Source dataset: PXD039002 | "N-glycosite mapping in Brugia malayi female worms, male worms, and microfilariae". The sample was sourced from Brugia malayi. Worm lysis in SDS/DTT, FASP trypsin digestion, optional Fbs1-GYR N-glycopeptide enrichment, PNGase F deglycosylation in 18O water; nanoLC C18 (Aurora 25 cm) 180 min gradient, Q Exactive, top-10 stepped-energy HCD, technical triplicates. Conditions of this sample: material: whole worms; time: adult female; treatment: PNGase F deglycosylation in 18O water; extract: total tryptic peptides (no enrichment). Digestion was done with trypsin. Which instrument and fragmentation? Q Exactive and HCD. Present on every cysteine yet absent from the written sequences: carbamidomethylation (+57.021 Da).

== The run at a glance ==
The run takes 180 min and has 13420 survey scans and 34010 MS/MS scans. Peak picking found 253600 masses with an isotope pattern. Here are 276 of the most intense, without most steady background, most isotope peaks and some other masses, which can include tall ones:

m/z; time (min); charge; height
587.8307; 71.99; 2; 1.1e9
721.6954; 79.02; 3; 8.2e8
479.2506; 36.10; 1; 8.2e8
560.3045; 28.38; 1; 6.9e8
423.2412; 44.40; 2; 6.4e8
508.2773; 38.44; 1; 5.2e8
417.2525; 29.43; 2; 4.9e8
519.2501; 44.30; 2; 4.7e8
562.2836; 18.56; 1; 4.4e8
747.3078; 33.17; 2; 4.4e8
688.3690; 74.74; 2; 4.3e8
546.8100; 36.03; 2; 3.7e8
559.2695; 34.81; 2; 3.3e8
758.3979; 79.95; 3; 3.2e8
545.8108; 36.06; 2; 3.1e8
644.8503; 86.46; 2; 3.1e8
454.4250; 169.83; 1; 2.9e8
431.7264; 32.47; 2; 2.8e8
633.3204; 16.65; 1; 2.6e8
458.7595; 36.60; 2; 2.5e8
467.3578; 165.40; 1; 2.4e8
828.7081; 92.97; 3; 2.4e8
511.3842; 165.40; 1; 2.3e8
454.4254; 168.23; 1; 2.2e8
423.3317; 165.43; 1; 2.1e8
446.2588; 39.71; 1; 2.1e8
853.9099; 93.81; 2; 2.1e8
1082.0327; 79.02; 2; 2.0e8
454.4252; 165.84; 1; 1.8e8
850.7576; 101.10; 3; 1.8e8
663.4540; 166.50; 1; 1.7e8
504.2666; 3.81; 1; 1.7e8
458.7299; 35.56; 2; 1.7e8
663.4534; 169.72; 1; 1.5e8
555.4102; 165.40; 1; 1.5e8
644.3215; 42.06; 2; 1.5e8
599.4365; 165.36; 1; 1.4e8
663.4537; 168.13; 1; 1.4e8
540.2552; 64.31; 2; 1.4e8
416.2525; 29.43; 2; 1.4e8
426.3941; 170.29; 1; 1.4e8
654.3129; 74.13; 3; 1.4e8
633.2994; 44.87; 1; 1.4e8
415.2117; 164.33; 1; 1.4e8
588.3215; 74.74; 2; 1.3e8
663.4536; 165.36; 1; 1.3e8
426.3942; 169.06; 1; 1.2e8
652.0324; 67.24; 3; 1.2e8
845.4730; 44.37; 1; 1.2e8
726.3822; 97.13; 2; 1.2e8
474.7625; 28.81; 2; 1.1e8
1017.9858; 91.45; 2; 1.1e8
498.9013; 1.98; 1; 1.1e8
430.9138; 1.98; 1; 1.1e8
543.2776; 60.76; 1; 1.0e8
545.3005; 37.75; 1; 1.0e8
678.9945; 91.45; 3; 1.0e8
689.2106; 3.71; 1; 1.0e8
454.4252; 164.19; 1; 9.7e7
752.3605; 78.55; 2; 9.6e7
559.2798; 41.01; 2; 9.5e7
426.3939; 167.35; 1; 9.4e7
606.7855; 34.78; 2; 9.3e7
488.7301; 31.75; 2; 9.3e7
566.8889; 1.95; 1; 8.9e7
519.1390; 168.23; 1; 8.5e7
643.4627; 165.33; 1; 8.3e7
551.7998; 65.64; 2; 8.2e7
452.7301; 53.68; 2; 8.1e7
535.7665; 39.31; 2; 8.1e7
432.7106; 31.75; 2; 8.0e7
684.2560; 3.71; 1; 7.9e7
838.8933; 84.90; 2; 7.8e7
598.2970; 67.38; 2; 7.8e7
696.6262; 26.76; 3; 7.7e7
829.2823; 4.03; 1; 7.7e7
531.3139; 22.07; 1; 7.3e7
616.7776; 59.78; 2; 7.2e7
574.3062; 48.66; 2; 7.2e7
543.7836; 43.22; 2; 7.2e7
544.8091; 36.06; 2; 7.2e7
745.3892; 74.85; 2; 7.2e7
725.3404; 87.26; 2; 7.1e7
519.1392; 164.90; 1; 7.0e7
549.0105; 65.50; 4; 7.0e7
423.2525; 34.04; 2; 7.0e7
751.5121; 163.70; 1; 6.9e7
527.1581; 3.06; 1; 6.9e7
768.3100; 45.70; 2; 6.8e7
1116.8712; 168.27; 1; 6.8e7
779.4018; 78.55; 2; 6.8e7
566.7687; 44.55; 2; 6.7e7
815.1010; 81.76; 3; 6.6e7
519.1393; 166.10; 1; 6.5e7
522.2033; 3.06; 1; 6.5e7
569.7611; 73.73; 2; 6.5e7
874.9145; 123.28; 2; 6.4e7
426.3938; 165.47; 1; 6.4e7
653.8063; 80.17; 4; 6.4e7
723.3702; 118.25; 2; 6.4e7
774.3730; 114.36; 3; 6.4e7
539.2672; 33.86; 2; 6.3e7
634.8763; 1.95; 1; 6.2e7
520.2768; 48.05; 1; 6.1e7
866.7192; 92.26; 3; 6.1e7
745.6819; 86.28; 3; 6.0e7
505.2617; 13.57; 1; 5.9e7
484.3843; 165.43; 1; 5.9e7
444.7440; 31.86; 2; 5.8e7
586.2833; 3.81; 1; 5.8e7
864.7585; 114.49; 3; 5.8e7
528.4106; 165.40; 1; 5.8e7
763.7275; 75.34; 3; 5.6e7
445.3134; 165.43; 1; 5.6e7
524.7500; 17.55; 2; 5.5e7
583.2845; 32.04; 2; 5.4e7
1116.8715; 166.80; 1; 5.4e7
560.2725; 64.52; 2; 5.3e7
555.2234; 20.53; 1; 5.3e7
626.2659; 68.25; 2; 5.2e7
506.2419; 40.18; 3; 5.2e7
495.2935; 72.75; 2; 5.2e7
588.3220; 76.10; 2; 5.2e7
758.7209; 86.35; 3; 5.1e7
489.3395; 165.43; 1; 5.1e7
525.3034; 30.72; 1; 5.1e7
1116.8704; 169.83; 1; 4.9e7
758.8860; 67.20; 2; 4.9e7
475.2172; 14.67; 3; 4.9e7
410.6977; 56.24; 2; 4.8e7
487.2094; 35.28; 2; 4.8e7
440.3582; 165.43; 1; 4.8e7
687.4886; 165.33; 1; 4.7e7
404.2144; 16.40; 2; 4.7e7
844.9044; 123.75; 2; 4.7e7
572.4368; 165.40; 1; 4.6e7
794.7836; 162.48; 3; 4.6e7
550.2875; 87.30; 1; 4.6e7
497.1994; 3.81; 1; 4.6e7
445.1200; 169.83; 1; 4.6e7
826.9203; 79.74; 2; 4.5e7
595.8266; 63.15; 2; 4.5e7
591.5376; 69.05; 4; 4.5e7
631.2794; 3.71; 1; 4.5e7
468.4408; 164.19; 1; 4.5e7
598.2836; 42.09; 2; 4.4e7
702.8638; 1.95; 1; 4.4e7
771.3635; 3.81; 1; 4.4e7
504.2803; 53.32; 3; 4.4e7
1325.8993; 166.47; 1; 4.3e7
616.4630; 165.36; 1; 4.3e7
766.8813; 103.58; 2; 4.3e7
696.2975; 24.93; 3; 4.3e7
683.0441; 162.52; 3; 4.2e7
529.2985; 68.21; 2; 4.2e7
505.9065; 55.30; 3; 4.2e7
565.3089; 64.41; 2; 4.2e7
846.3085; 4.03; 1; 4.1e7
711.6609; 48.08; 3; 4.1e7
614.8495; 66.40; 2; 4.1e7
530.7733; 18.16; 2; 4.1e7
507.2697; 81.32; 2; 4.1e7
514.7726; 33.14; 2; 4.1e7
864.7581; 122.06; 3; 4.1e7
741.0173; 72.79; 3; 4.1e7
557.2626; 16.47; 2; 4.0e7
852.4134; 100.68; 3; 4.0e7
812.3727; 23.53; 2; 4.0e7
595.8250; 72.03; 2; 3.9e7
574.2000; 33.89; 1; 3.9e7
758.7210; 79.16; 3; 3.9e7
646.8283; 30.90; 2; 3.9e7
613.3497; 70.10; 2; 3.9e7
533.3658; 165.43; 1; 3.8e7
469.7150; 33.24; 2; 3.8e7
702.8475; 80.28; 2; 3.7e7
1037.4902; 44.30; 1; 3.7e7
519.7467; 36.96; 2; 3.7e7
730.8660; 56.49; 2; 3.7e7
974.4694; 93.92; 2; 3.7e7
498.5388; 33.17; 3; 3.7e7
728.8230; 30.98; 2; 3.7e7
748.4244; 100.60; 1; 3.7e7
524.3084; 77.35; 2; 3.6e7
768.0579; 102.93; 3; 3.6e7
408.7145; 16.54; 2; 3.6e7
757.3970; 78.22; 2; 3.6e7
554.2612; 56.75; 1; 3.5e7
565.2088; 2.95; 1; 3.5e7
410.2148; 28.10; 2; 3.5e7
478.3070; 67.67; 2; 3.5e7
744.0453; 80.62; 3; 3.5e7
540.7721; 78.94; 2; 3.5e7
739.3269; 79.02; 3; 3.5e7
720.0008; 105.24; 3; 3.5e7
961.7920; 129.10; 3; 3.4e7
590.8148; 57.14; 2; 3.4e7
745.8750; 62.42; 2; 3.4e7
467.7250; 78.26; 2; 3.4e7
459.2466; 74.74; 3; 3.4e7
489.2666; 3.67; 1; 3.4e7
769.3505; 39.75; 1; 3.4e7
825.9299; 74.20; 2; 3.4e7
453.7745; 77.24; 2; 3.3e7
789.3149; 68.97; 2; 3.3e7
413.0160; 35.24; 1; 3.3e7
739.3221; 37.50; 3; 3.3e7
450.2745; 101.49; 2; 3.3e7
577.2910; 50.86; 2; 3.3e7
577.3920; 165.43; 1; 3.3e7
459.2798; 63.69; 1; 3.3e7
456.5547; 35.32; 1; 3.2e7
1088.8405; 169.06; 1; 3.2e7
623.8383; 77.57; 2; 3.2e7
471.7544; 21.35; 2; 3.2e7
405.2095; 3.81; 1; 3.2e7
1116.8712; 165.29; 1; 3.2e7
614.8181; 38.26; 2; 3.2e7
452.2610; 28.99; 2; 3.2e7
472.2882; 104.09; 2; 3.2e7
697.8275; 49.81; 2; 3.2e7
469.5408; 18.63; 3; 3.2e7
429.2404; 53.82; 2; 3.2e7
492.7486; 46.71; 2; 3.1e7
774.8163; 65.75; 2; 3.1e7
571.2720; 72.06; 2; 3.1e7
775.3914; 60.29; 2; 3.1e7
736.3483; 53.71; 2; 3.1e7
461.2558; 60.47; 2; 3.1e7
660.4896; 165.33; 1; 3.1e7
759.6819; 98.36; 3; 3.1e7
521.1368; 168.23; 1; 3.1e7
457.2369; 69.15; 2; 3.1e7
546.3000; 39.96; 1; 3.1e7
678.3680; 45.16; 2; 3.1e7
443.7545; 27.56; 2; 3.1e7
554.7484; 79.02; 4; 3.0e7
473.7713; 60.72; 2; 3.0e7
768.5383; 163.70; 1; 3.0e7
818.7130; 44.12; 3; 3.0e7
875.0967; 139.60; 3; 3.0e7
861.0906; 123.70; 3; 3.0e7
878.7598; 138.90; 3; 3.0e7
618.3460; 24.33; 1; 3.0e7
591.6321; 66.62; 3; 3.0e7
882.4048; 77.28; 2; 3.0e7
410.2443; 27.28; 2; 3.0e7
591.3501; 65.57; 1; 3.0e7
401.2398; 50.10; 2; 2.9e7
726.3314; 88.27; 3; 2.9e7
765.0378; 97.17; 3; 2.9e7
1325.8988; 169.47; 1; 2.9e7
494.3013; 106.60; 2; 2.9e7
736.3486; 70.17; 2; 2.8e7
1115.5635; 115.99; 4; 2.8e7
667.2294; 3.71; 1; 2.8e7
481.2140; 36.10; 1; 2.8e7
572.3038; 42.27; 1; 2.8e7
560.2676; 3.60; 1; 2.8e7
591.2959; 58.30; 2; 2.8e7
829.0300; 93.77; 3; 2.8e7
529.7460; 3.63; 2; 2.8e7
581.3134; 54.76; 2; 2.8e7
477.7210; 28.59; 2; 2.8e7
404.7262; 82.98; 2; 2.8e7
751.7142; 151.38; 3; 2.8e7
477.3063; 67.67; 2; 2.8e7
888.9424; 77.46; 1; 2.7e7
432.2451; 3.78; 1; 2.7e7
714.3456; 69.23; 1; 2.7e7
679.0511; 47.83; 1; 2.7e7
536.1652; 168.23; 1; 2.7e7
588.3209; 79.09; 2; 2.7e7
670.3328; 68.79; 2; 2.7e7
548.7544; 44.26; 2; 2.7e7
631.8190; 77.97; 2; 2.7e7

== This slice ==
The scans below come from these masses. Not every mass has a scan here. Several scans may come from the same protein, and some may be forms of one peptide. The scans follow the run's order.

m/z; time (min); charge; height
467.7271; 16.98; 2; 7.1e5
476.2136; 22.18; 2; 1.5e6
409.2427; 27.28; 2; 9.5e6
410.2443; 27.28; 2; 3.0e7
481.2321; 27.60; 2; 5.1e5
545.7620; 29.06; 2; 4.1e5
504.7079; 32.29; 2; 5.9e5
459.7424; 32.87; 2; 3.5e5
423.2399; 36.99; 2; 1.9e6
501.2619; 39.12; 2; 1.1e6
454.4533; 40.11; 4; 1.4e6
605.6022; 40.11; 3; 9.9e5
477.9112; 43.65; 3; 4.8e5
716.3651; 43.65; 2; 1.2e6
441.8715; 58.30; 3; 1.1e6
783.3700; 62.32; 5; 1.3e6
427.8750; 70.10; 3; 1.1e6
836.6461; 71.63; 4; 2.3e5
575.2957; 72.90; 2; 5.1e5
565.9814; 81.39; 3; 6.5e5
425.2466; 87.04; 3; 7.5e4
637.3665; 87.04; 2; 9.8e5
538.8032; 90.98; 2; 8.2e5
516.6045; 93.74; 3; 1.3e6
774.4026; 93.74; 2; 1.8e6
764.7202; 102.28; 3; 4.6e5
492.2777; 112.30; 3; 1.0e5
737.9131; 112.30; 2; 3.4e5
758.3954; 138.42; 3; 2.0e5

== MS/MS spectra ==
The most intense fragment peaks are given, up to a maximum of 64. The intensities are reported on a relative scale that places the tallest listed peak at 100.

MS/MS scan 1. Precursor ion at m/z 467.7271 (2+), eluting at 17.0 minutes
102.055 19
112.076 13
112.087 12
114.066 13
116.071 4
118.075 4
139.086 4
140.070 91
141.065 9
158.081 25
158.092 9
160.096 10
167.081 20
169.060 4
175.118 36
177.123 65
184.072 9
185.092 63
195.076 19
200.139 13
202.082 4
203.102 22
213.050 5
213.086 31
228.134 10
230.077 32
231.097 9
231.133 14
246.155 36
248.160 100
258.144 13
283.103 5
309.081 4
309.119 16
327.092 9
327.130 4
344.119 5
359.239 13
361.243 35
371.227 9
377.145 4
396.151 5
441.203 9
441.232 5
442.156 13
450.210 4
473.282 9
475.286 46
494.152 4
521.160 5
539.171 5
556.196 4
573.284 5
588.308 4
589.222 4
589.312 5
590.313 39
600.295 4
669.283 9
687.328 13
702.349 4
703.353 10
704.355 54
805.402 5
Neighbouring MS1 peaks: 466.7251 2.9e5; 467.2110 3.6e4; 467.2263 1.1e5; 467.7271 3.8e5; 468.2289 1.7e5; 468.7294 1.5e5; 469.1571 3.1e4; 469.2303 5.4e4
What it could be:
1. ETNDNIAR isolated at M+2 [almost certain, 99%]
Peak identities: 175.118 -> y1 | 246.155 -> y2 | 359.239 -> y3 | 473.282 -> y4 | 588.308 -> y5 | 702.349 -> y6 | 231.097 -> b2 | 158.092 -> y1-NH3 | 213.086 -> b2-H2O | 327.130 -> b3-H2O | 442.156 -> b4-H2O | 556.196 -> b5-H2O | 669.283 -> b6-H2O | 102.055 -> a1 | 203.102 -> a2 | 344.119 -> NDN internal | 112.087 -> imm R-NH3 | 589.312 -> y5 M+1 | 590.313 -> y5 M+2 | 703.353 -> y6 M+1 | 704.355 -> y6 M+2

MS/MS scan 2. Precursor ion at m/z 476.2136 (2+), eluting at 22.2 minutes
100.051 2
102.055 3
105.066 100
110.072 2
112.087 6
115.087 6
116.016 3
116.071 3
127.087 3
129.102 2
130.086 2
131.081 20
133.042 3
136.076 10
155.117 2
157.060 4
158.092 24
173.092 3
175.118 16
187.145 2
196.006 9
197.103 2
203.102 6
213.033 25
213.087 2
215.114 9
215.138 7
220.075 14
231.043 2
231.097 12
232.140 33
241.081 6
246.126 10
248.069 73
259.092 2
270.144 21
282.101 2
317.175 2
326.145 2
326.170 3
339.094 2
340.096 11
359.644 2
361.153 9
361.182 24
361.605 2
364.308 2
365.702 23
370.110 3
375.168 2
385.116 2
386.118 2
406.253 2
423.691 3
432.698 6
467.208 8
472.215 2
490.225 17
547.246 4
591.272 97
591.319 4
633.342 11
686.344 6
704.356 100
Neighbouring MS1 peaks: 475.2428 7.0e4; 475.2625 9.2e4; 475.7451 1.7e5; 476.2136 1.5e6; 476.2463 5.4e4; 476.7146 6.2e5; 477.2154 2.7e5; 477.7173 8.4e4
What it could be:
1. SCLTEEGR [almost certain, 99%]
Peak identities: 175.118 -> y1 | 232.140 -> y2 | 361.182 -> y3 | 490.225 -> y4 | 591.272 -> y5 | 704.356 -> y6 | 432.698 -> y7^2+ | 248.069 -> b2 | 361.153 -> b3 | 158.092 -> y1-NH3 | 215.114 -> y2-NH3 | 472.215 -> y4-H2O | 686.344 -> y6-H2O | 423.691 -> y7-H2O^2+ | 220.075 -> a2 | 467.208 -> precursor-H2O^2+ | 187.145 -> LT-CO internal | 203.102 -> TE-CO internal | 213.087 -> TE-H2O internal | 215.138 -> LT internal | 231.097 -> TE internal | 241.081 -> EE-H2O internal | 259.092 -> EE internal | 375.168 -> CLT internal | 102.055 -> imm E | 112.087 -> imm R-NH3 | 133.042 -> imm C(cam)

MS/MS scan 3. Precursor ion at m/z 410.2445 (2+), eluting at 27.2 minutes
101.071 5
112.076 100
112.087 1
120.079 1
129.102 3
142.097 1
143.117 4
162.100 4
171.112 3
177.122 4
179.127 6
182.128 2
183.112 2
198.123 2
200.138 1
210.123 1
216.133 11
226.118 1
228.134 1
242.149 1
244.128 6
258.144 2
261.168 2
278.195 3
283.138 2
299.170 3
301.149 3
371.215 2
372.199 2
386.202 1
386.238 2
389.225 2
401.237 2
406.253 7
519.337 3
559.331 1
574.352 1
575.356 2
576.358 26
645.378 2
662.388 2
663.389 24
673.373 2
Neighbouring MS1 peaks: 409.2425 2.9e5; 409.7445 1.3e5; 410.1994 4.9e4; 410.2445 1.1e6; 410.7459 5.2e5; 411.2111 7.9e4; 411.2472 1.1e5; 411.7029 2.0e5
What it could be: no reliable match

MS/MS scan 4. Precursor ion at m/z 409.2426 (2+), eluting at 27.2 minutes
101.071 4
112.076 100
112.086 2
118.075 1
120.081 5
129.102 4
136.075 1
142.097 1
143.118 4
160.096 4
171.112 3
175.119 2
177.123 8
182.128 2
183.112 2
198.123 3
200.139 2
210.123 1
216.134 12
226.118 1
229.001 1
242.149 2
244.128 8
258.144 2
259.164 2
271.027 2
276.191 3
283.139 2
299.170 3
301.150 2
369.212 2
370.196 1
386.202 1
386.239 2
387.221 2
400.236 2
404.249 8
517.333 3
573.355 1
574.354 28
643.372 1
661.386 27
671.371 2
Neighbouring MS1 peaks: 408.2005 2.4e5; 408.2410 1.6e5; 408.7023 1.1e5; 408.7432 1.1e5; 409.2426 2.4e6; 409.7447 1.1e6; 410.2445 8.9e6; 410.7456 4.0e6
What it could be:
1. KDGIVTGK [highly likely, 95%]
Peak identities: 404.249 -> y4 | 517.333 -> y5 | 574.354 -> y6 | 244.128 -> b2 | 301.150 -> b3 | 671.371 -> b7 | 129.102 -> y1-H2O | 386.239 -> y4-H2O | 387.221 -> y4-NH3 | 226.118 -> b2-H2O | 283.139 -> b3-H2O | 216.134 -> a2 | 643.372 -> a7 | 400.236 -> precursor-H2O^2+ | 258.144 -> VTG internal

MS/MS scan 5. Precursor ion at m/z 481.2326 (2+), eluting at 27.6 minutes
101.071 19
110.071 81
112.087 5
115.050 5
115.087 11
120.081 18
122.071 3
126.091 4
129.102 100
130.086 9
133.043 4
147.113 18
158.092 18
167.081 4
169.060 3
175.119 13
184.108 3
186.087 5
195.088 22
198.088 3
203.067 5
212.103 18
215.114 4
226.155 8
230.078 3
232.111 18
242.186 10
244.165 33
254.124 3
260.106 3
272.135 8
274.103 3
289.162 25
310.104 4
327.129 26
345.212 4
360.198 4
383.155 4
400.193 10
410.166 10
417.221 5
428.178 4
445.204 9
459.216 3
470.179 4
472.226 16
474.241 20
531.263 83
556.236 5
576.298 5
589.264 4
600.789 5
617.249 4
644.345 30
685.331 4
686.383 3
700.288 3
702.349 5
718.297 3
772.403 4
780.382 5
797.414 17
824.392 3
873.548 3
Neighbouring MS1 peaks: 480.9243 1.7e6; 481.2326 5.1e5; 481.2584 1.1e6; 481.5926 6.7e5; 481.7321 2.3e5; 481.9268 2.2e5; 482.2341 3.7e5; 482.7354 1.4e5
What it could be:
1. HGSMGFTPK [almost certain, 99%]
Peak identities: 147.113 -> y1 | 244.165 -> y2 | 345.212 -> y3 | 824.392 -> y8 | 195.088 -> b2 | 470.179 -> b5 | 617.249 -> b6 | 718.297 -> b7 | 129.102 -> y1-H2O | 130.086 -> y1-NH3 | 226.155 -> y2-H2O | 700.288 -> b7-H2O | 254.124 -> a3 | 472.226 -> precursor-H2O^2+ | 110.071 -> imm H | 120.081 -> imm F
Likely co-fragmented peptide: LKPNDTQLGGQGGR, 3+, precursor 480.92. Ions: 175.119 -> y1 | 242.186 -> b2 | 289.162 -> y3 | 417.221 -> y4 | 474.241 -> y5 | 531.263 -> y6 | 644.345 -> y7 | 772.403 -> y8 | 797.414 -> b7

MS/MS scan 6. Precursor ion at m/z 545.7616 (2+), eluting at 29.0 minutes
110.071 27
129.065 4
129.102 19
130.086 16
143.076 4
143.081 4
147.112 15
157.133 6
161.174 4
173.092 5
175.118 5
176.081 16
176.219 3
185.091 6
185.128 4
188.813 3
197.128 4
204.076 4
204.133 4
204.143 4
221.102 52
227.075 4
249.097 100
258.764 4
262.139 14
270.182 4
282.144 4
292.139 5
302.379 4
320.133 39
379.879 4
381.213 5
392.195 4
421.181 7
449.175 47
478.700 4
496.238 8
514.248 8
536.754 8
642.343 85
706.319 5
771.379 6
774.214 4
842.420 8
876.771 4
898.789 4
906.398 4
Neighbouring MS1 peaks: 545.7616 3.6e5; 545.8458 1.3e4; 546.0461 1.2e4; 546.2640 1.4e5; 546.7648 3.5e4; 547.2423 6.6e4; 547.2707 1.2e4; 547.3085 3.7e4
What it could be:
1. [Gln->pyro-Glu]-QHAEPPSVDK [almost certain, 99%]
Peak identities: 147.112 -> y1 | 262.139 -> y2 | 642.343 -> y6 | 771.379 -> y7 | 842.420 -> y8 | 249.097 -> b2 | 320.133 -> b3 | 449.175 -> b4 | 129.102 -> y1-H2O | 130.086 -> y1-NH3 | 221.102 -> a2 | 292.139 -> a3 | 421.181 -> a4 | 536.754 -> precursor-H2O^2+ | 185.091 -> PS internal | 282.144 -> PPS internal | 381.213 -> PPSV internal | 496.238 -> PPSVD internal | 110.071 -> imm H

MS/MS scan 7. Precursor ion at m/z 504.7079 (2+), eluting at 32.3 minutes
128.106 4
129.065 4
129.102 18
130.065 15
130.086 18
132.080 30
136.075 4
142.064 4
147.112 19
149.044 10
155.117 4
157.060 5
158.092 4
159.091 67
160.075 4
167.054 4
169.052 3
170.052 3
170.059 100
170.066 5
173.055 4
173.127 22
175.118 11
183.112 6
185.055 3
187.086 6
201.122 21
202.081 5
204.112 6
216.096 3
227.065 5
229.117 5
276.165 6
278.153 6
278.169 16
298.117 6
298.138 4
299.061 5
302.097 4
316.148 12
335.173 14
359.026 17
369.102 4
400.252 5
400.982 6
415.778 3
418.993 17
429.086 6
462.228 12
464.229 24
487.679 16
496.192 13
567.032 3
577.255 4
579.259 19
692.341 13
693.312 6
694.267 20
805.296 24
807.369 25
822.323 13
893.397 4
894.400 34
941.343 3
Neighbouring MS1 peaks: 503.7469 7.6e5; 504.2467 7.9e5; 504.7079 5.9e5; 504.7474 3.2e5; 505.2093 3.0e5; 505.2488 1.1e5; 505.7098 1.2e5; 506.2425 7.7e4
What it could be:
1. WQDEDGMK [highly likely, 90%]
Peak identities: 147.112 -> y1 | 278.153 -> y2 | 335.173 -> y3 | 694.267 -> y6 | 822.323 -> y7 | 129.102 -> y1-H2O | 130.086 -> y1-NH3 | 805.296 -> y7-NH3 | 298.117 -> b2-NH3 | 496.192 -> precursor-NH3^2+ | 302.097 -> EDG internal | 159.091 -> imm W

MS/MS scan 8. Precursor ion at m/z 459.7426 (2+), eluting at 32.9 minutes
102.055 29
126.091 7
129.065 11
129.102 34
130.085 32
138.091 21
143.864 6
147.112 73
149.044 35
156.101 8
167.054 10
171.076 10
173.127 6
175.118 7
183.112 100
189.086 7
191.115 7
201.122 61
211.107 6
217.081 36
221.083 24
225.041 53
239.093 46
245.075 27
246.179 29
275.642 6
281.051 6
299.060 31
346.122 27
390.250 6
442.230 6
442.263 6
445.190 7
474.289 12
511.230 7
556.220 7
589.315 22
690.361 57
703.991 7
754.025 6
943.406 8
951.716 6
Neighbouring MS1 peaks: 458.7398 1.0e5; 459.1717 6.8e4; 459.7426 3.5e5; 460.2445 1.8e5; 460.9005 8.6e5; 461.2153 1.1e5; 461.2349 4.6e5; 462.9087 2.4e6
What it could be:
1. EVTDEVVK [highly likely, 95%]
Peak identities: 147.112 -> y1 | 246.179 -> y2 | 474.289 -> y4 | 589.315 -> y5 | 690.361 -> y6 | 445.190 -> b4 | 129.102 -> y1-H2O | 130.085 -> y1-NH3 | 211.107 -> b2-H2O | 556.220 -> b5-H2O | 102.055 -> a1 | 201.122 -> a2 | 346.122 -> TDE internal

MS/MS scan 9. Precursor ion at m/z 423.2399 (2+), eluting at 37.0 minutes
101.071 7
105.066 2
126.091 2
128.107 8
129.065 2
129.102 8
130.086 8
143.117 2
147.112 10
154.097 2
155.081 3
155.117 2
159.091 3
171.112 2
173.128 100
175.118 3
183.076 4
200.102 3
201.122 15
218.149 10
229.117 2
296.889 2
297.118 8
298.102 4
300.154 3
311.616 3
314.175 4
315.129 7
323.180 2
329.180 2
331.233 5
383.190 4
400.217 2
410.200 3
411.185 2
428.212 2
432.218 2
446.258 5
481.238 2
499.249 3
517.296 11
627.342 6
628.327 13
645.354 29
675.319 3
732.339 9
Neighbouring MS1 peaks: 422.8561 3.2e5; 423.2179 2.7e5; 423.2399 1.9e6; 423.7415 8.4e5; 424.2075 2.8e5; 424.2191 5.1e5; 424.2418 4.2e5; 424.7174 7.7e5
What it could be:
1. SIQADLAK [almost certain, 99%]
Peak identities: 147.112 -> y1 | 218.149 -> y2 | 331.233 -> y3 | 446.258 -> y4 | 517.296 -> y5 | 645.354 -> y6 | 323.180 -> y6^2+ | 201.122 -> b2 | 329.180 -> b3 | 400.217 -> b4 | 628.327 -> b6 | 129.102 -> y1-H2O | 130.086 -> y1-NH3 | 627.342 -> y6-H2O | 314.175 -> y6-H2O^2+ | 383.190 -> b4-NH3 | 173.128 -> a2 | 200.102 -> QA internal | 229.117 -> DL internal | 300.154 -> ADL internal | 315.129 -> QAD internal | 428.212 -> IQAD internal | 101.071 -> imm Q

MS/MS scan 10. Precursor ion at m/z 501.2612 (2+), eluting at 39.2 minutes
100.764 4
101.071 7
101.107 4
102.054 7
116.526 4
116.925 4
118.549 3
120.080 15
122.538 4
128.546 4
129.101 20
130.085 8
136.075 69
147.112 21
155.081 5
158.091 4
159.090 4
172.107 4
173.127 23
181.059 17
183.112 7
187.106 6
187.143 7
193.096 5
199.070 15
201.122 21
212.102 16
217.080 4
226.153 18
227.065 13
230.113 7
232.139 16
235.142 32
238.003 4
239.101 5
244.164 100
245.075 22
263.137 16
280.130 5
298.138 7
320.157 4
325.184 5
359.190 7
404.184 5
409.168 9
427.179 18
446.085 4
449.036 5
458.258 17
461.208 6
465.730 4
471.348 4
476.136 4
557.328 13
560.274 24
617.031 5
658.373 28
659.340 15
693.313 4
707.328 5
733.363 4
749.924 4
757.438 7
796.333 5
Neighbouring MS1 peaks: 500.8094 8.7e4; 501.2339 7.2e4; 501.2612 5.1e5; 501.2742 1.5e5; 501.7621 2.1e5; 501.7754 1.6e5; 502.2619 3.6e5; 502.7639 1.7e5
What it could be:
1. EDVTVVDPK [almost certain, 99%]
Peak identities: 147.112 -> y1 | 244.164 -> y2 | 359.190 -> y3 | 458.258 -> y4 | 557.328 -> y5 | 658.373 -> y6 | 757.438 -> y7 | 245.075 -> b2 | 129.101 -> y1-H2O | 130.085 -> y1-NH3 | 226.153 -> y2-H2O | 227.065 -> b2-H2O | 427.179 -> b4-H2O | 102.054 -> a1 | 217.080 -> a2 | 101.107 -> imm K

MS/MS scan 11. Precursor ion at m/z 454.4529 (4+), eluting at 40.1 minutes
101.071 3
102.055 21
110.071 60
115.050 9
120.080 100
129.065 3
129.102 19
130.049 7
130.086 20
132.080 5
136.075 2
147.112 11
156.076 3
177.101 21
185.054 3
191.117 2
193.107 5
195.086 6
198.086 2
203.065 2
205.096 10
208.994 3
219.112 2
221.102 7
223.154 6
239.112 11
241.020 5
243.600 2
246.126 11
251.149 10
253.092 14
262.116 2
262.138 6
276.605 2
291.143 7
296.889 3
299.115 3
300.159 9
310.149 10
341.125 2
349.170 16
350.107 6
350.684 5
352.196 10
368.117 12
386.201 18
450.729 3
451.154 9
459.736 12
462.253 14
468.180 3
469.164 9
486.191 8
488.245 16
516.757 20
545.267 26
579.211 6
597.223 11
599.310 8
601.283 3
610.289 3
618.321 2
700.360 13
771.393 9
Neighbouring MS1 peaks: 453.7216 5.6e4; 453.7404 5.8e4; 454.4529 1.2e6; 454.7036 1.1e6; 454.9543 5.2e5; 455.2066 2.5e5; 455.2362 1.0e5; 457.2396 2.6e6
What it could be:
1. DDHTQEGGGFATHLSDK [almost certain, 98%]
Peak identities: 147.112 -> y1 | 262.138 -> y2 | 349.170 -> y3 | 462.253 -> y4 | 599.310 -> y5 | 300.159 -> y5^2+ | 700.360 -> y6 | 350.684 -> y6^2+ | 771.393 -> y7 | 386.201 -> y7^2+ | 459.736 -> y8^2+ | 488.245 -> y9^2+ | 516.757 -> y10^2+ | 545.267 -> y11^2+ | 368.117 -> b3 | 469.164 -> b4 | 597.223 -> b5 | 299.115 -> b5^2+ | 129.102 -> y1-H2O | 130.086 -> y1-NH3 | 450.729 -> y8-H2O^2+ | 350.107 -> b3-H2O | 451.154 -> b4-H2O | 579.211 -> b5-H2O | 203.065 -> a2 | 115.050 -> GG internal | 177.101 -> GF-CO internal | 191.117 -> FA-CO internal | 205.096 -> GF internal | 219.112 -> FA internal | 221.102 -> HT-H2O internal | 223.154 -> HL-CO internal | 239.112 -> HT internal | 251.149 -> HL internal | 253.092 -> DH internal | 262.116 -> GGF internal | 310.149 -> ATH internal | 352.196 -> THL internal | 101.071 -> imm Q | 102.055 -> imm E | 110.071 -> imm H | 120.080 -> imm F

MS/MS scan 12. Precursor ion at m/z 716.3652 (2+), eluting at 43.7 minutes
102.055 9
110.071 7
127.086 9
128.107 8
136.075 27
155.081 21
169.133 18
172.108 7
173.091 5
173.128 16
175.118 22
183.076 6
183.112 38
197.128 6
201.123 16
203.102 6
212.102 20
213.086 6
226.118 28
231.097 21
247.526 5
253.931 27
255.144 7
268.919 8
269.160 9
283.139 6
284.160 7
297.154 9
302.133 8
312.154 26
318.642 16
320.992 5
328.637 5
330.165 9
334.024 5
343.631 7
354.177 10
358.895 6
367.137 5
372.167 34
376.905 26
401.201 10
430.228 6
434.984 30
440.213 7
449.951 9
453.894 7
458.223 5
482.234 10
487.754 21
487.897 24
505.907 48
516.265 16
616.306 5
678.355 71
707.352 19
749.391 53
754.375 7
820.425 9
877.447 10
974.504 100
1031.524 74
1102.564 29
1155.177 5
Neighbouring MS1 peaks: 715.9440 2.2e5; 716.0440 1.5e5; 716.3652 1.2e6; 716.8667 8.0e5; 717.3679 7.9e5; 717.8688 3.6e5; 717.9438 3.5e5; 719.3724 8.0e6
What it could be:
1. VTEAGPGAAPVSGYR [almost certain, 99%]
Peak identities: 175.118 -> y1 | 482.234 -> y4 | 678.355 -> y6 | 749.391 -> y7 | 820.425 -> y8 | 877.447 -> y9 | 974.504 -> y10 | 487.754 -> y10^2+ | 1031.524 -> y11 | 516.265 -> y11^2+ | 1102.564 -> y12 | 616.306 -> y13^2+ | 201.123 -> b2 | 330.165 -> b3 | 401.201 -> b4 | 458.223 -> b5 | 754.375 -> b9 | 430.228 -> y9-H2O^2+ | 183.112 -> b2-H2O | 312.154 -> b3-H2O | 440.213 -> b5-H2O | 173.128 -> a2 | 707.352 -> precursor-H2O^2+ | 127.086 -> GP-CO internal | 155.081 -> GP internal | 169.133 -> PV-CO internal | 197.128 -> PV internal | 203.102 -> TE-CO internal | 212.102 -> GPG internal | 213.086 -> TE-H2O internal | 226.118 -> AGP internal | 231.097 -> TE internal | 283.139 -> AGPG internal | 284.160 -> PVS internal | 297.154 -> PGAA internal | 302.133 -> TEA internal | 102.055 -> imm E | 136.075 -> imm Y

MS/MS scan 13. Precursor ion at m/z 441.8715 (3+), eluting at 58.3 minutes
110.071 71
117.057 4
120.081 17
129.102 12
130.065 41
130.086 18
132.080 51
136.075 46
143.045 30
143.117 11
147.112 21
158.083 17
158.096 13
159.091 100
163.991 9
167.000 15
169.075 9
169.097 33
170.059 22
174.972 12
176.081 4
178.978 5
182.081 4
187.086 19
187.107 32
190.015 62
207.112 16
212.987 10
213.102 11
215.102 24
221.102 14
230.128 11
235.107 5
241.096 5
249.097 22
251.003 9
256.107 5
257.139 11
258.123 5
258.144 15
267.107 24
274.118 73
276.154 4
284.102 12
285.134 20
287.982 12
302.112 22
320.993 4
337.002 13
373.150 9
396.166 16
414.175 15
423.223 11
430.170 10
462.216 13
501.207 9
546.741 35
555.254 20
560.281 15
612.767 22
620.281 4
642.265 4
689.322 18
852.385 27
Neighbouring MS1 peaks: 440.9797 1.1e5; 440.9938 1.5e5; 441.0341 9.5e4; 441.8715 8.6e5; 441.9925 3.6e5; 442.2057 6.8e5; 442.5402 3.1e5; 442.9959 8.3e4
What it could be:
1. VDWAYEHFEK [almost certain, 99%]
Peak identities: 147.112 -> y1 | 276.154 -> y2 | 423.223 -> y3 | 560.281 -> y4 | 689.322 -> y5 | 852.385 -> y6 | 462.216 -> y7^2+ | 555.254 -> y8^2+ | 612.767 -> y9^2+ | 215.102 -> b2 | 129.102 -> y1-H2O | 130.086 -> y1-NH3 | 258.144 -> y2-H2O | 546.741 -> y8-NH3^2+ | 187.107 -> a2 | 207.112 -> AY-CO internal | 230.128 -> WA-CO internal | 235.107 -> AY internal | 249.097 -> EH-H2O internal | 257.139 -> HF-CO internal | 258.123 -> WA internal | 267.107 -> EH internal | 274.118 -> DW-CO internal | 285.134 -> HF internal | 302.112 -> DW internal | 373.150 -> DWA internal | 396.166 -> EHF-H2O internal | 414.175 -> EHF internal | 430.170 -> YEH internal | 501.207 -> AYEH internal | 110.071 -> imm H | 120.081 -> imm F | 136.075 -> imm Y | 159.091 -> imm W

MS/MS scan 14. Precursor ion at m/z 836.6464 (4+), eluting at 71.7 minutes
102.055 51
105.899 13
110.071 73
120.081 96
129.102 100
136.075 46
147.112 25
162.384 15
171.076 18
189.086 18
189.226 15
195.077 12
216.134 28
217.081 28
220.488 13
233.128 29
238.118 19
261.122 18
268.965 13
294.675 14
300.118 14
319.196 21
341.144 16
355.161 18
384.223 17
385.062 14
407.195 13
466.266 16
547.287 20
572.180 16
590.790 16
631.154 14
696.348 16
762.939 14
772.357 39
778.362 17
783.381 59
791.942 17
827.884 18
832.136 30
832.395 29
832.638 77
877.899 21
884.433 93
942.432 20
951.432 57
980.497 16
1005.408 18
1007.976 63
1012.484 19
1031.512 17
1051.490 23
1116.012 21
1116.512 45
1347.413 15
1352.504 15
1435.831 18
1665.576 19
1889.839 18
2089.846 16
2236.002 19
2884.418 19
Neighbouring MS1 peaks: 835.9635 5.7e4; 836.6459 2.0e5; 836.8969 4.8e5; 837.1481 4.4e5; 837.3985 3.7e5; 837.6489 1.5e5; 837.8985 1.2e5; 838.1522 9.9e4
What it could be:
1. YPASKPQDSDVLHGDGSFISETQTSTEFTAK [highly likely, 90%]
Peak identities: 147.112 -> y1 | 319.196 -> y3 | 466.266 -> y4 | 696.348 -> y6 | 783.381 -> y7 | 884.433 -> y8 | 1012.484 -> y9 | 261.122 -> b2 | 547.287 -> b5 | 877.899 -> b17^2+ | 951.432 -> b18^2+ | 1007.976 -> b19^2+ | 1051.490 -> b20^2+ | 1116.012 -> b21^2+ | 129.102 -> y1-H2O | 942.432 -> b18-H2O^2+ | 233.128 -> a2 | 832.136 -> precursor-H2O^4+ | 171.076 -> TS-H2O internal | 189.086 -> TS internal | 216.134 -> SK internal | 217.081 -> SE internal | 341.144 -> PQD internal | 384.223 -> PASK internal | 102.055 -> imm E | 110.071 -> imm H | 120.081 -> imm F | 136.075 -> imm Y | 1116.512 -> b21^2+ M+1

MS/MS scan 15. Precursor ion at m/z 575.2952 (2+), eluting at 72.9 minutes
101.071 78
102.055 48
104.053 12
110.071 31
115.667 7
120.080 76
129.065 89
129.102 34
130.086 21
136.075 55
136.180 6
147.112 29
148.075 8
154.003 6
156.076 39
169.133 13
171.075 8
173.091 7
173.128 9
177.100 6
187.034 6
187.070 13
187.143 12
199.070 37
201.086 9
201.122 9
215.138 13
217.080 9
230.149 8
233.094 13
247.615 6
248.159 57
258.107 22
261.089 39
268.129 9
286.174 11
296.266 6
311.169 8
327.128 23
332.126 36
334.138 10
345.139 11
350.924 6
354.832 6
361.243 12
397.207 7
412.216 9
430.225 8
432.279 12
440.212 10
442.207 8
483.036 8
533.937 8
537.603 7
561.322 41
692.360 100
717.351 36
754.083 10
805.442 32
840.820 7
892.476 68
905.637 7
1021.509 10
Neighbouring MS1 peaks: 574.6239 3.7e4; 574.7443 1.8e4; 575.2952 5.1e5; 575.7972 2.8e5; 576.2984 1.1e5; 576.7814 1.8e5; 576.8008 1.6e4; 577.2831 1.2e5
What it could be:
1. GAESIMEAITK [almost certain, 99%]
Peak identities: 147.112 -> y1 | 248.159 -> y2 | 361.243 -> y3 | 432.279 -> y4 | 561.322 -> y5 | 692.360 -> y6 | 805.442 -> y7 | 892.476 -> y8 | 1021.509 -> y9 | 129.065 -> b2 | 258.107 -> b3 | 345.139 -> b4 | 129.102 -> y1-H2O | 130.086 -> y1-NH3 | 230.149 -> y2-H2O | 327.128 -> b4-H2O | 440.212 -> b5-H2O | 101.071 -> a2 | 173.091 -> AE-CO internal | 173.128 -> SI-CO internal | 187.143 -> IT-CO internal | 199.070 -> ES-H2O internal | 201.086 -> AE internal | 201.122 -> SI internal | 215.138 -> IT internal | 217.080 -> ES internal | 233.094 -> ME-CO internal | 261.089 -> ME internal | 286.174 -> AIT internal | 332.126 -> MEA internal | 102.055 -> imm E | 104.053 -> imm M

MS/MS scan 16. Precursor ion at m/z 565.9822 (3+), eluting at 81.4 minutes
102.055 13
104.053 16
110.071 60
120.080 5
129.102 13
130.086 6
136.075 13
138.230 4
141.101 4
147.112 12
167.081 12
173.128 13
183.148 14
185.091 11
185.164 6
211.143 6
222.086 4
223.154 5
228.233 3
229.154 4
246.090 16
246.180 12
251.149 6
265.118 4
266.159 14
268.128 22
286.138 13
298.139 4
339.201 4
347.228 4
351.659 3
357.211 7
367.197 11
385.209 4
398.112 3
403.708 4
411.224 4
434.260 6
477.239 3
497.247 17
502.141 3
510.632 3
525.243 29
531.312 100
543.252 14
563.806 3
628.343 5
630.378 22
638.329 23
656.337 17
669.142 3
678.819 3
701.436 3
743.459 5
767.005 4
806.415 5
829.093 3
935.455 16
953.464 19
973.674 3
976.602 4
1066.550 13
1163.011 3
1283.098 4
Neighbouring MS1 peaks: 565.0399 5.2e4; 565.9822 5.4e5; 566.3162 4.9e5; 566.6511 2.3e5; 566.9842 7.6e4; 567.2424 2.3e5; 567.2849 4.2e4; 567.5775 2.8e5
What it could be:
1. EYLHLPAEIVPSTVK [almost certain, 99%]
Peak identities: 147.112 -> y1 | 246.180 -> y2 | 347.228 -> y3 | 434.260 -> y4 | 531.312 -> y5 | 266.159 -> y5^2+ | 630.378 -> y6 | 743.459 -> y7 | 543.252 -> b4 | 656.337 -> b5 | 953.464 -> b8 | 477.239 -> b8^2+ | 1066.550 -> b9 | 129.102 -> y1-H2O | 130.086 -> y1-NH3 | 229.154 -> y2-NH3 | 525.243 -> b4-H2O | 638.329 -> b5-H2O | 806.415 -> b7-H2O | 403.708 -> b7-H2O^2+ | 935.455 -> b8-H2O | 102.055 -> a1 | 265.118 -> a2 | 628.343 -> a5 | 167.081 -> PS-H2O internal | 183.148 -> LP-CO internal | 185.091 -> PS internal | 211.143 -> LP internal | 223.154 -> LH-CO internal | 251.149 -> LH internal | 268.128 -> PST-H2O internal | 286.138 -> PST internal | 298.139 -> PAE internal | 385.209 -> VPST internal | 411.224 -> LPAE internal | 110.071 -> imm H | 136.075 -> imm Y

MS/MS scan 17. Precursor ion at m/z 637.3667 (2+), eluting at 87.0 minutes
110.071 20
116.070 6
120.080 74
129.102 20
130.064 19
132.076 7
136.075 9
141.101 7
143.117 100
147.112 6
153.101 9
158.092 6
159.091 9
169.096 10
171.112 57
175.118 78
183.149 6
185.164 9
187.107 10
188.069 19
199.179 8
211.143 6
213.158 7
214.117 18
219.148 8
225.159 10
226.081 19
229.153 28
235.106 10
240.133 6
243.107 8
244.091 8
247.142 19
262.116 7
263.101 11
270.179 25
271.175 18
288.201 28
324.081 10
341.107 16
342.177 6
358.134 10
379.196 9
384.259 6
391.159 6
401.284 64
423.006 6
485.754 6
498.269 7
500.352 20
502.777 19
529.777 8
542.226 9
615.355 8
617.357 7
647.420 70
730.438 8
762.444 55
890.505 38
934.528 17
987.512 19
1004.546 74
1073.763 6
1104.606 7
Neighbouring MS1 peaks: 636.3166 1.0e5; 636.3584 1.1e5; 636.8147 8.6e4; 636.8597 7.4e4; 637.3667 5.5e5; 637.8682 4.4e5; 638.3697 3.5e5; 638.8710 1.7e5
What it could be:
1. GLVNQDFVLIR [almost certain, 99%]
Peak identities: 175.118 -> y1 | 288.201 -> y2 | 401.284 -> y3 | 500.352 -> y4 | 647.420 -> y5 | 762.444 -> y6 | 890.505 -> y7 | 1004.546 -> y8 | 502.777 -> y8^2+ | 171.112 -> b2 | 270.179 -> b3 | 158.092 -> y1-NH3 | 271.175 -> y2-NH3 | 384.259 -> y3-NH3 | 987.512 -> y8-NH3 | 153.101 -> b2-H2O | 143.117 -> a2 | 185.164 -> LV-CO internal | 213.158 -> LV internal | 214.117 -> VN internal | 219.148 -> FV-CO internal | 235.106 -> DF-CO internal | 243.107 -> NQ internal | 244.091 -> QD internal | 247.142 -> FV internal | 263.101 -> DF internal | 342.177 -> VNQ internal | 358.134 -> NQD internal | 391.159 -> QDF internal | 120.080 -> imm F

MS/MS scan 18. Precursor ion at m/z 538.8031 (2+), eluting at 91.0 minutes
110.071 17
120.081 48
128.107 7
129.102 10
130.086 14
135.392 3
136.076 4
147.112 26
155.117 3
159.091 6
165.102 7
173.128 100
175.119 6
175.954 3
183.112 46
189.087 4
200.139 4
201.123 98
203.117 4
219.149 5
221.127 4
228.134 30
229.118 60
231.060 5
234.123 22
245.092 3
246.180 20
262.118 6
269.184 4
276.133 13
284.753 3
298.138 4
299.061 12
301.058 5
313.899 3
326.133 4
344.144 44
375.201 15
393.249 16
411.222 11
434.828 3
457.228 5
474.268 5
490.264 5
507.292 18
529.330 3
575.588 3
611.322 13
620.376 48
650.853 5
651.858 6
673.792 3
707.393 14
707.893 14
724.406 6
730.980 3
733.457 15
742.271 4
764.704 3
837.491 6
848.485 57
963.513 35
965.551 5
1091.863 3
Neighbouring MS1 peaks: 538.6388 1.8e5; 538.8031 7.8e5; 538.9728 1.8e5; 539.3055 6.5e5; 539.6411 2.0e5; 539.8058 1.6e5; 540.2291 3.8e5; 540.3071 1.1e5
What it could be:
1. LDDILNFVK [almost certain, 99%]
Peak identities: 147.112 -> y1 | 246.180 -> y2 | 393.249 -> y3 | 507.292 -> y4 | 620.376 -> y5 | 733.457 -> y6 | 848.485 -> y7 | 963.513 -> y8 | 229.118 -> b2 | 344.144 -> b3 | 457.228 -> b4 | 129.102 -> y1-H2O | 130.086 -> y1-NH3 | 490.264 -> y4-NH3 | 326.133 -> b3-H2O | 201.123 -> a2 | 200.139 -> LN-CO internal | 228.134 -> LN internal | 231.060 -> DD internal | 234.123 -> NF-CO internal | 262.118 -> NF internal | 375.201 -> LNF internal | 474.268 -> LNFV internal | 120.081 -> imm F

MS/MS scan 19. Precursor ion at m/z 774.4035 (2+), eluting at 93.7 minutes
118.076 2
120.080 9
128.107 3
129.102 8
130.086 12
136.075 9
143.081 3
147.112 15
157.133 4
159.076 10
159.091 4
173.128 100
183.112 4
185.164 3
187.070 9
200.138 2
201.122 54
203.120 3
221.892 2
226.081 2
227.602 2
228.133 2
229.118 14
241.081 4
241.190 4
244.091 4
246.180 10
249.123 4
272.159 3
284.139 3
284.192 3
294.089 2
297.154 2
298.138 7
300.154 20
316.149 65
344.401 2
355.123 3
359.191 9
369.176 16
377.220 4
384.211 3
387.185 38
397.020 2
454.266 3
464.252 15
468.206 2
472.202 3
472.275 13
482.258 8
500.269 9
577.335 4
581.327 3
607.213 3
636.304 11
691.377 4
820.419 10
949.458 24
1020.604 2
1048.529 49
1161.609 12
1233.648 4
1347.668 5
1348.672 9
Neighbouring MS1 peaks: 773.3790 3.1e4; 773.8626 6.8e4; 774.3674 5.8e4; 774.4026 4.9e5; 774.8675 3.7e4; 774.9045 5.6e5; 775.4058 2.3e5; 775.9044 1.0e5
What it could be:
1. SLDAIVEENISMVK [almost certain, 99%]
Peak identities: 147.112 -> y1 | 246.180 -> y2 | 377.220 -> y3 | 464.252 -> y4 | 577.335 -> y5 | 691.377 -> y6 | 820.419 -> y7 | 949.458 -> y8 | 1048.529 -> y9 | 1161.609 -> y10 | 1347.668 -> y12 | 201.122 -> b2 | 316.149 -> b3 | 387.185 -> b4 | 500.269 -> b5 | 129.102 -> y1-H2O | 130.086 -> y1-NH3 | 183.112 -> b2-H2O | 298.138 -> b3-H2O | 369.176 -> b4-H2O | 482.258 -> b5-H2O | 581.327 -> b6-H2O | 173.128 -> a2 | 359.191 -> a4 | 472.275 -> a5 | 159.076 -> DA-CO internal | 187.070 -> DA internal | 200.138 -> NI-CO internal | 226.081 -> EN-H2O internal | 228.133 -> NI internal | 229.118 -> LD internal | 244.091 -> EN internal | 300.154 -> LDA internal | 472.202 -> VEEN internal

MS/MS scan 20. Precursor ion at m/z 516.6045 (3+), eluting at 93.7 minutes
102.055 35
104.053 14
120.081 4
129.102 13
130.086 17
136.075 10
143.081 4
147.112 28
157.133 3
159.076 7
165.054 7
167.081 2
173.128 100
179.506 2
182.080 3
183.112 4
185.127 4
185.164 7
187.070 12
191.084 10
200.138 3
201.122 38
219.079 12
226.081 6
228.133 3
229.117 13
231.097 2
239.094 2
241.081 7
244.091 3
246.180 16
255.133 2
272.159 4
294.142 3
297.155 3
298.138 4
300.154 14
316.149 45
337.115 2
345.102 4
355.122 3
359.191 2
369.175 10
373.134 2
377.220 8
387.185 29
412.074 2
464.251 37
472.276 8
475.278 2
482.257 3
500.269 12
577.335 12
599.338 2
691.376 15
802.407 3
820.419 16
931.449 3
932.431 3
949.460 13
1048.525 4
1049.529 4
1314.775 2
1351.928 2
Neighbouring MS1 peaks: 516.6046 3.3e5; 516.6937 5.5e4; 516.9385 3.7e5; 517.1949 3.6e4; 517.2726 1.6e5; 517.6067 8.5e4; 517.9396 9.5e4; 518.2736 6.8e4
The same neutral mass as scan 19, in a different charge state and at about the same time. Shared peaks include scan 19's y2, y3, y4, y5, y6, y7, y8 and y9.
What it could be:
1. SLDAIVEENISMVK [almost certain, 99%]
Peak identities: 147.112 -> y1 | 246.180 -> y2 | 377.220 -> y3 | 464.251 -> y4 | 577.335 -> y5 | 691.376 -> y6 | 820.419 -> y7 | 949.460 -> y8 | 1048.525 -> y9 | 201.122 -> b2 | 316.149 -> b3 | 387.185 -> b4 | 500.269 -> b5 | 599.338 -> b6 | 129.102 -> y1-H2O | 130.086 -> y1-NH3 | 802.407 -> y7-H2O | 931.449 -> y8-H2O | 932.431 -> y8-NH3 | 183.112 -> b2-H2O | 298.138 -> b3-H2O | 369.175 -> b4-H2O | 482.257 -> b5-H2O | 173.128 -> a2 | 359.191 -> a4 | 472.276 -> a5 | 157.133 -> AI-CO internal | 159.076 -> DA-CO internal | 185.127 -> AI internal | 187.070 -> DA internal | 191.084 -> SM-CO internal | 200.138 -> NI-CO internal | 219.079 -> SM internal | 226.081 -> EN-H2O internal | 228.133 -> NI internal | 229.117 -> LD internal | 244.091 -> EN internal | 300.154 -> LDA internal | 355.122 -> EEN-H2O internal | 373.134 -> EEN internal | 102.055 -> imm E | 104.053 -> imm M | 1049.529 -> y9 M+1

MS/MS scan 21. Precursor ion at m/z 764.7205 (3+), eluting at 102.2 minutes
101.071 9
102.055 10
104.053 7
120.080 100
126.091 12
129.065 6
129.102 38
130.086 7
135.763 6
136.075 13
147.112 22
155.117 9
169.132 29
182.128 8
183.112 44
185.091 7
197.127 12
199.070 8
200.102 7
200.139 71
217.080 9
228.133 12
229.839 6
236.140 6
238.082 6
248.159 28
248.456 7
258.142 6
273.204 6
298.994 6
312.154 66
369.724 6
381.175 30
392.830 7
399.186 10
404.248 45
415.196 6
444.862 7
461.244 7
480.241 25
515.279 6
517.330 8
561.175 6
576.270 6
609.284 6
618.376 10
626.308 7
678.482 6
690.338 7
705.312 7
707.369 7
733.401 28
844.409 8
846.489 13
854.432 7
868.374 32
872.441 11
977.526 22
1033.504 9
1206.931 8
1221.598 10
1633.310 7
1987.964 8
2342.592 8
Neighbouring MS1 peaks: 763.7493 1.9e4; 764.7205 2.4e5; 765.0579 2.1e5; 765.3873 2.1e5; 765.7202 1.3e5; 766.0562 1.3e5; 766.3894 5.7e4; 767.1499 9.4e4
What it could be:
1. QVPVDSVFAQDEMIDTIGVTK [almost certain, 99%]
Peak identities: 147.112 -> y1 | 248.159 -> y2 | 404.248 -> y4 | 517.330 -> y5 | 618.376 -> y6 | 733.401 -> y7 | 846.489 -> y8 | 977.526 -> y9 | 1221.598 -> y11 | 228.133 -> b2 | 626.308 -> b6 | 872.441 -> b8 | 129.102 -> y1-H2O | 130.086 -> y1-NH3 | 609.284 -> b6-NH3 | 707.369 -> b7-H2O | 854.432 -> b8-H2O | 101.071 -> a1 | 200.139 -> a2 | 169.132 -> VP-CO internal | 197.127 -> VP internal | 199.070 -> DT-H2O internal | 200.102 -> AQ internal | 217.080 -> DT internal | 258.142 -> GVT internal | 312.154 -> PVD internal | 399.186 -> PVDS internal | 102.055 -> imm E | 104.053 -> imm M | 120.080 -> imm F

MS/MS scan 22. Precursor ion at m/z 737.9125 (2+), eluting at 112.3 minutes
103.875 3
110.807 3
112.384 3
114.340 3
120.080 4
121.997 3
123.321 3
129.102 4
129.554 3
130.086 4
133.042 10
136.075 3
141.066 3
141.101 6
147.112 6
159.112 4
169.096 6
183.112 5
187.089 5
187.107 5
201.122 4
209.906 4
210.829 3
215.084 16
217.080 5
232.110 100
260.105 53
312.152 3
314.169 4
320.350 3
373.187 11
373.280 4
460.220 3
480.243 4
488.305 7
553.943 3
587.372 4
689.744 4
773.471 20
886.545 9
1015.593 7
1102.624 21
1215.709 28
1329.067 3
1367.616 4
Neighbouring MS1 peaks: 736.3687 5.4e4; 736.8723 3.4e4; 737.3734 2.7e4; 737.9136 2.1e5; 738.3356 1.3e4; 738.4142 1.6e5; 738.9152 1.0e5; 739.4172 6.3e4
What it could be:
1. CVLSEISVVDLLK [almost certain, 99%]
Peak identities: 147.112 -> y1 | 373.280 -> y3 | 488.305 -> y4 | 587.372 -> y5 | 773.471 -> y7 | 1015.593 -> y9 | 1102.624 -> y10 | 1215.709 -> y11 | 260.105 -> b2 | 373.187 -> b3 | 460.220 -> b4 | 129.102 -> y1-H2O | 130.086 -> y1-NH3 | 133.042 -> a1 | 232.110 -> a2 | 159.112 -> SV-CO internal | 169.096 -> SV-H2O internal | 183.112 -> LS-H2O internal | 187.107 -> SV internal | 201.122 -> LS internal | 217.080 -> SE internal | 314.169 -> VVD internal

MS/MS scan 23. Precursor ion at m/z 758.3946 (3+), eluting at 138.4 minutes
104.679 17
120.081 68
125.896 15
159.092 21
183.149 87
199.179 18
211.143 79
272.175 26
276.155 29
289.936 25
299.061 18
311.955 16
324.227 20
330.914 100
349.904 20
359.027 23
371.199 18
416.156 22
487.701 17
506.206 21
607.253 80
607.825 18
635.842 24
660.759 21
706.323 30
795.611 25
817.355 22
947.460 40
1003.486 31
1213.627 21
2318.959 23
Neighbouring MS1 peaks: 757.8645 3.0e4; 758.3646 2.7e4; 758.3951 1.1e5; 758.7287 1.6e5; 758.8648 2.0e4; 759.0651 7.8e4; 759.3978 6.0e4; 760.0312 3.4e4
What it could be:
1. WLQDVFDVPLIIQVTDDEK [highly likely, 90%]
Peak identities: 276.155 -> y2 | 506.206 -> y4 | 607.253 -> y5 | 706.323 -> y6 | 947.460 -> y8 | 635.842 -> y11^2+ | 1003.486 -> b8 | 1213.627 -> b10 | 817.355 -> y7-NH3 | 272.175 -> a2 | 183.149 -> PL-CO internal | 211.143 -> PL internal | 324.227 -> PLI internal | 120.081 -> imm F | 159.092 -> imm W

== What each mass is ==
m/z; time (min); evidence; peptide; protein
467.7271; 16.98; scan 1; ETNDNIAR isolated at M+2; Bma-zipt-11
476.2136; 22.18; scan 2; SCLTEEGR; bma-rpl-3
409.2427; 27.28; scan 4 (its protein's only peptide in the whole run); KDGIVTGK; Elongation factor 1-alpha (A0A0K0JHW8) (rests on one peptide)
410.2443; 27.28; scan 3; not assigned; -
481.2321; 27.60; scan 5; HGSMGFTPK; bma-rpl-3
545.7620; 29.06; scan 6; [Gln->pyro-Glu]-QHAEPPSVDK; Bm10549 (A0A0K0INM4)
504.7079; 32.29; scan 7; WQDEDGMK; bma-rpl-3
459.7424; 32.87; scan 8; EVTDEVVK; bma-wars-1
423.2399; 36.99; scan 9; SIQADLAK; bma-rpl-3
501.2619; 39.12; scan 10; EDVTVVDPK; Bma-zipt-11
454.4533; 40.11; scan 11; DDHTQEGGGFATHLSDK; Bm10549 (A0A0K0INM4)
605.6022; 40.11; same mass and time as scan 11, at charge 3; DDHTQEGGGFATHLSDK; Bm10549 (A0A0K0INM4)
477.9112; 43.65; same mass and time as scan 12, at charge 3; VTEAGPGAAPVSGYR; bma-rps-10
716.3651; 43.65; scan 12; VTEAGPGAAPVSGYR; bma-rps-10
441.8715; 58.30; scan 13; VDWAYEHFEK; bma-rpl-3
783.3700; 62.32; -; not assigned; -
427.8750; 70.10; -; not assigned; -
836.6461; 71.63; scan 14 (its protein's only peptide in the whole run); YPASKPQDSDVLHGDGSFISETQTSTEFTAK; Uncharacterized protein (A0A4E9F7P2) (rests on one peptide)
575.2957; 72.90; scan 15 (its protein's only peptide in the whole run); GAESIMEAITK; Bm4310 (A0A0H5RZR5) (rests on one peptide)
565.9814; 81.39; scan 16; EYLHLPAEIVPSTVK; bma-rps-10
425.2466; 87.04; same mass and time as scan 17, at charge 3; GLVNQDFVLIR; bma-rpl-3
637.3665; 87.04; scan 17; GLVNQDFVLIR; bma-rpl-3
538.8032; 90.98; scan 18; LDDILNFVK; bma-ssb-1
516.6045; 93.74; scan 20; SLDAIVEENISMVK; Bma-zipt-11
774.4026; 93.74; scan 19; SLDAIVEENISMVK; Bma-zipt-11
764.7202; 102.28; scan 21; QVPVDSVFAQDEMIDTIGVTK; bma-rpl-3
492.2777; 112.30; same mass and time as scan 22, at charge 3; CVLSEISVVDLLK; Bma-zipt-11
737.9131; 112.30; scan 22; CVLSEISVVDLLK; Bma-zipt-11
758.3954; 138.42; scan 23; WLQDVFDVPLIIQVTDDEK; bma-wars-1

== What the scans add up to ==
- Scans 1, 10, 19, 20 and 22: 4 peptides of Zinc transporter ZIP11 (Bma-zipt-11, A0A7I4KGQ3). These scans cover residues 100-121, 125-138 and 141-148 of its 373 residues.
- Scans 2, 5, 7, 9, 13, 17 and 21: 7 peptides of 60S ribosomal protein L3, putative (bma-rpl-3, A0A158PYZ0). These scans cover residues 45-53, 171-186, 228-258, 324-331 and 355-365 of its 430 residues.
- Scans 6 and 11: 2 peptides of Bm10549 (Bm10549, A0A0K0INM4). These scans cover residues 50-66 and 86-95 of its 359 residues.
- Scans 8 and 23: 2 peptides of Tryptophan--tRNA ligase, cytoplasmic (bma-wars-1, A0A0K0JR57). These scans cover residues 159-177 and 426-433 of its 445 residues.
- Scans 12 and 16: 2 peptides of 40S ribosomal protein S10, putative (bma-rps-10, A0A0K0J8D0). These scans cover residues 79-93 and 125-139 of its 150 residues.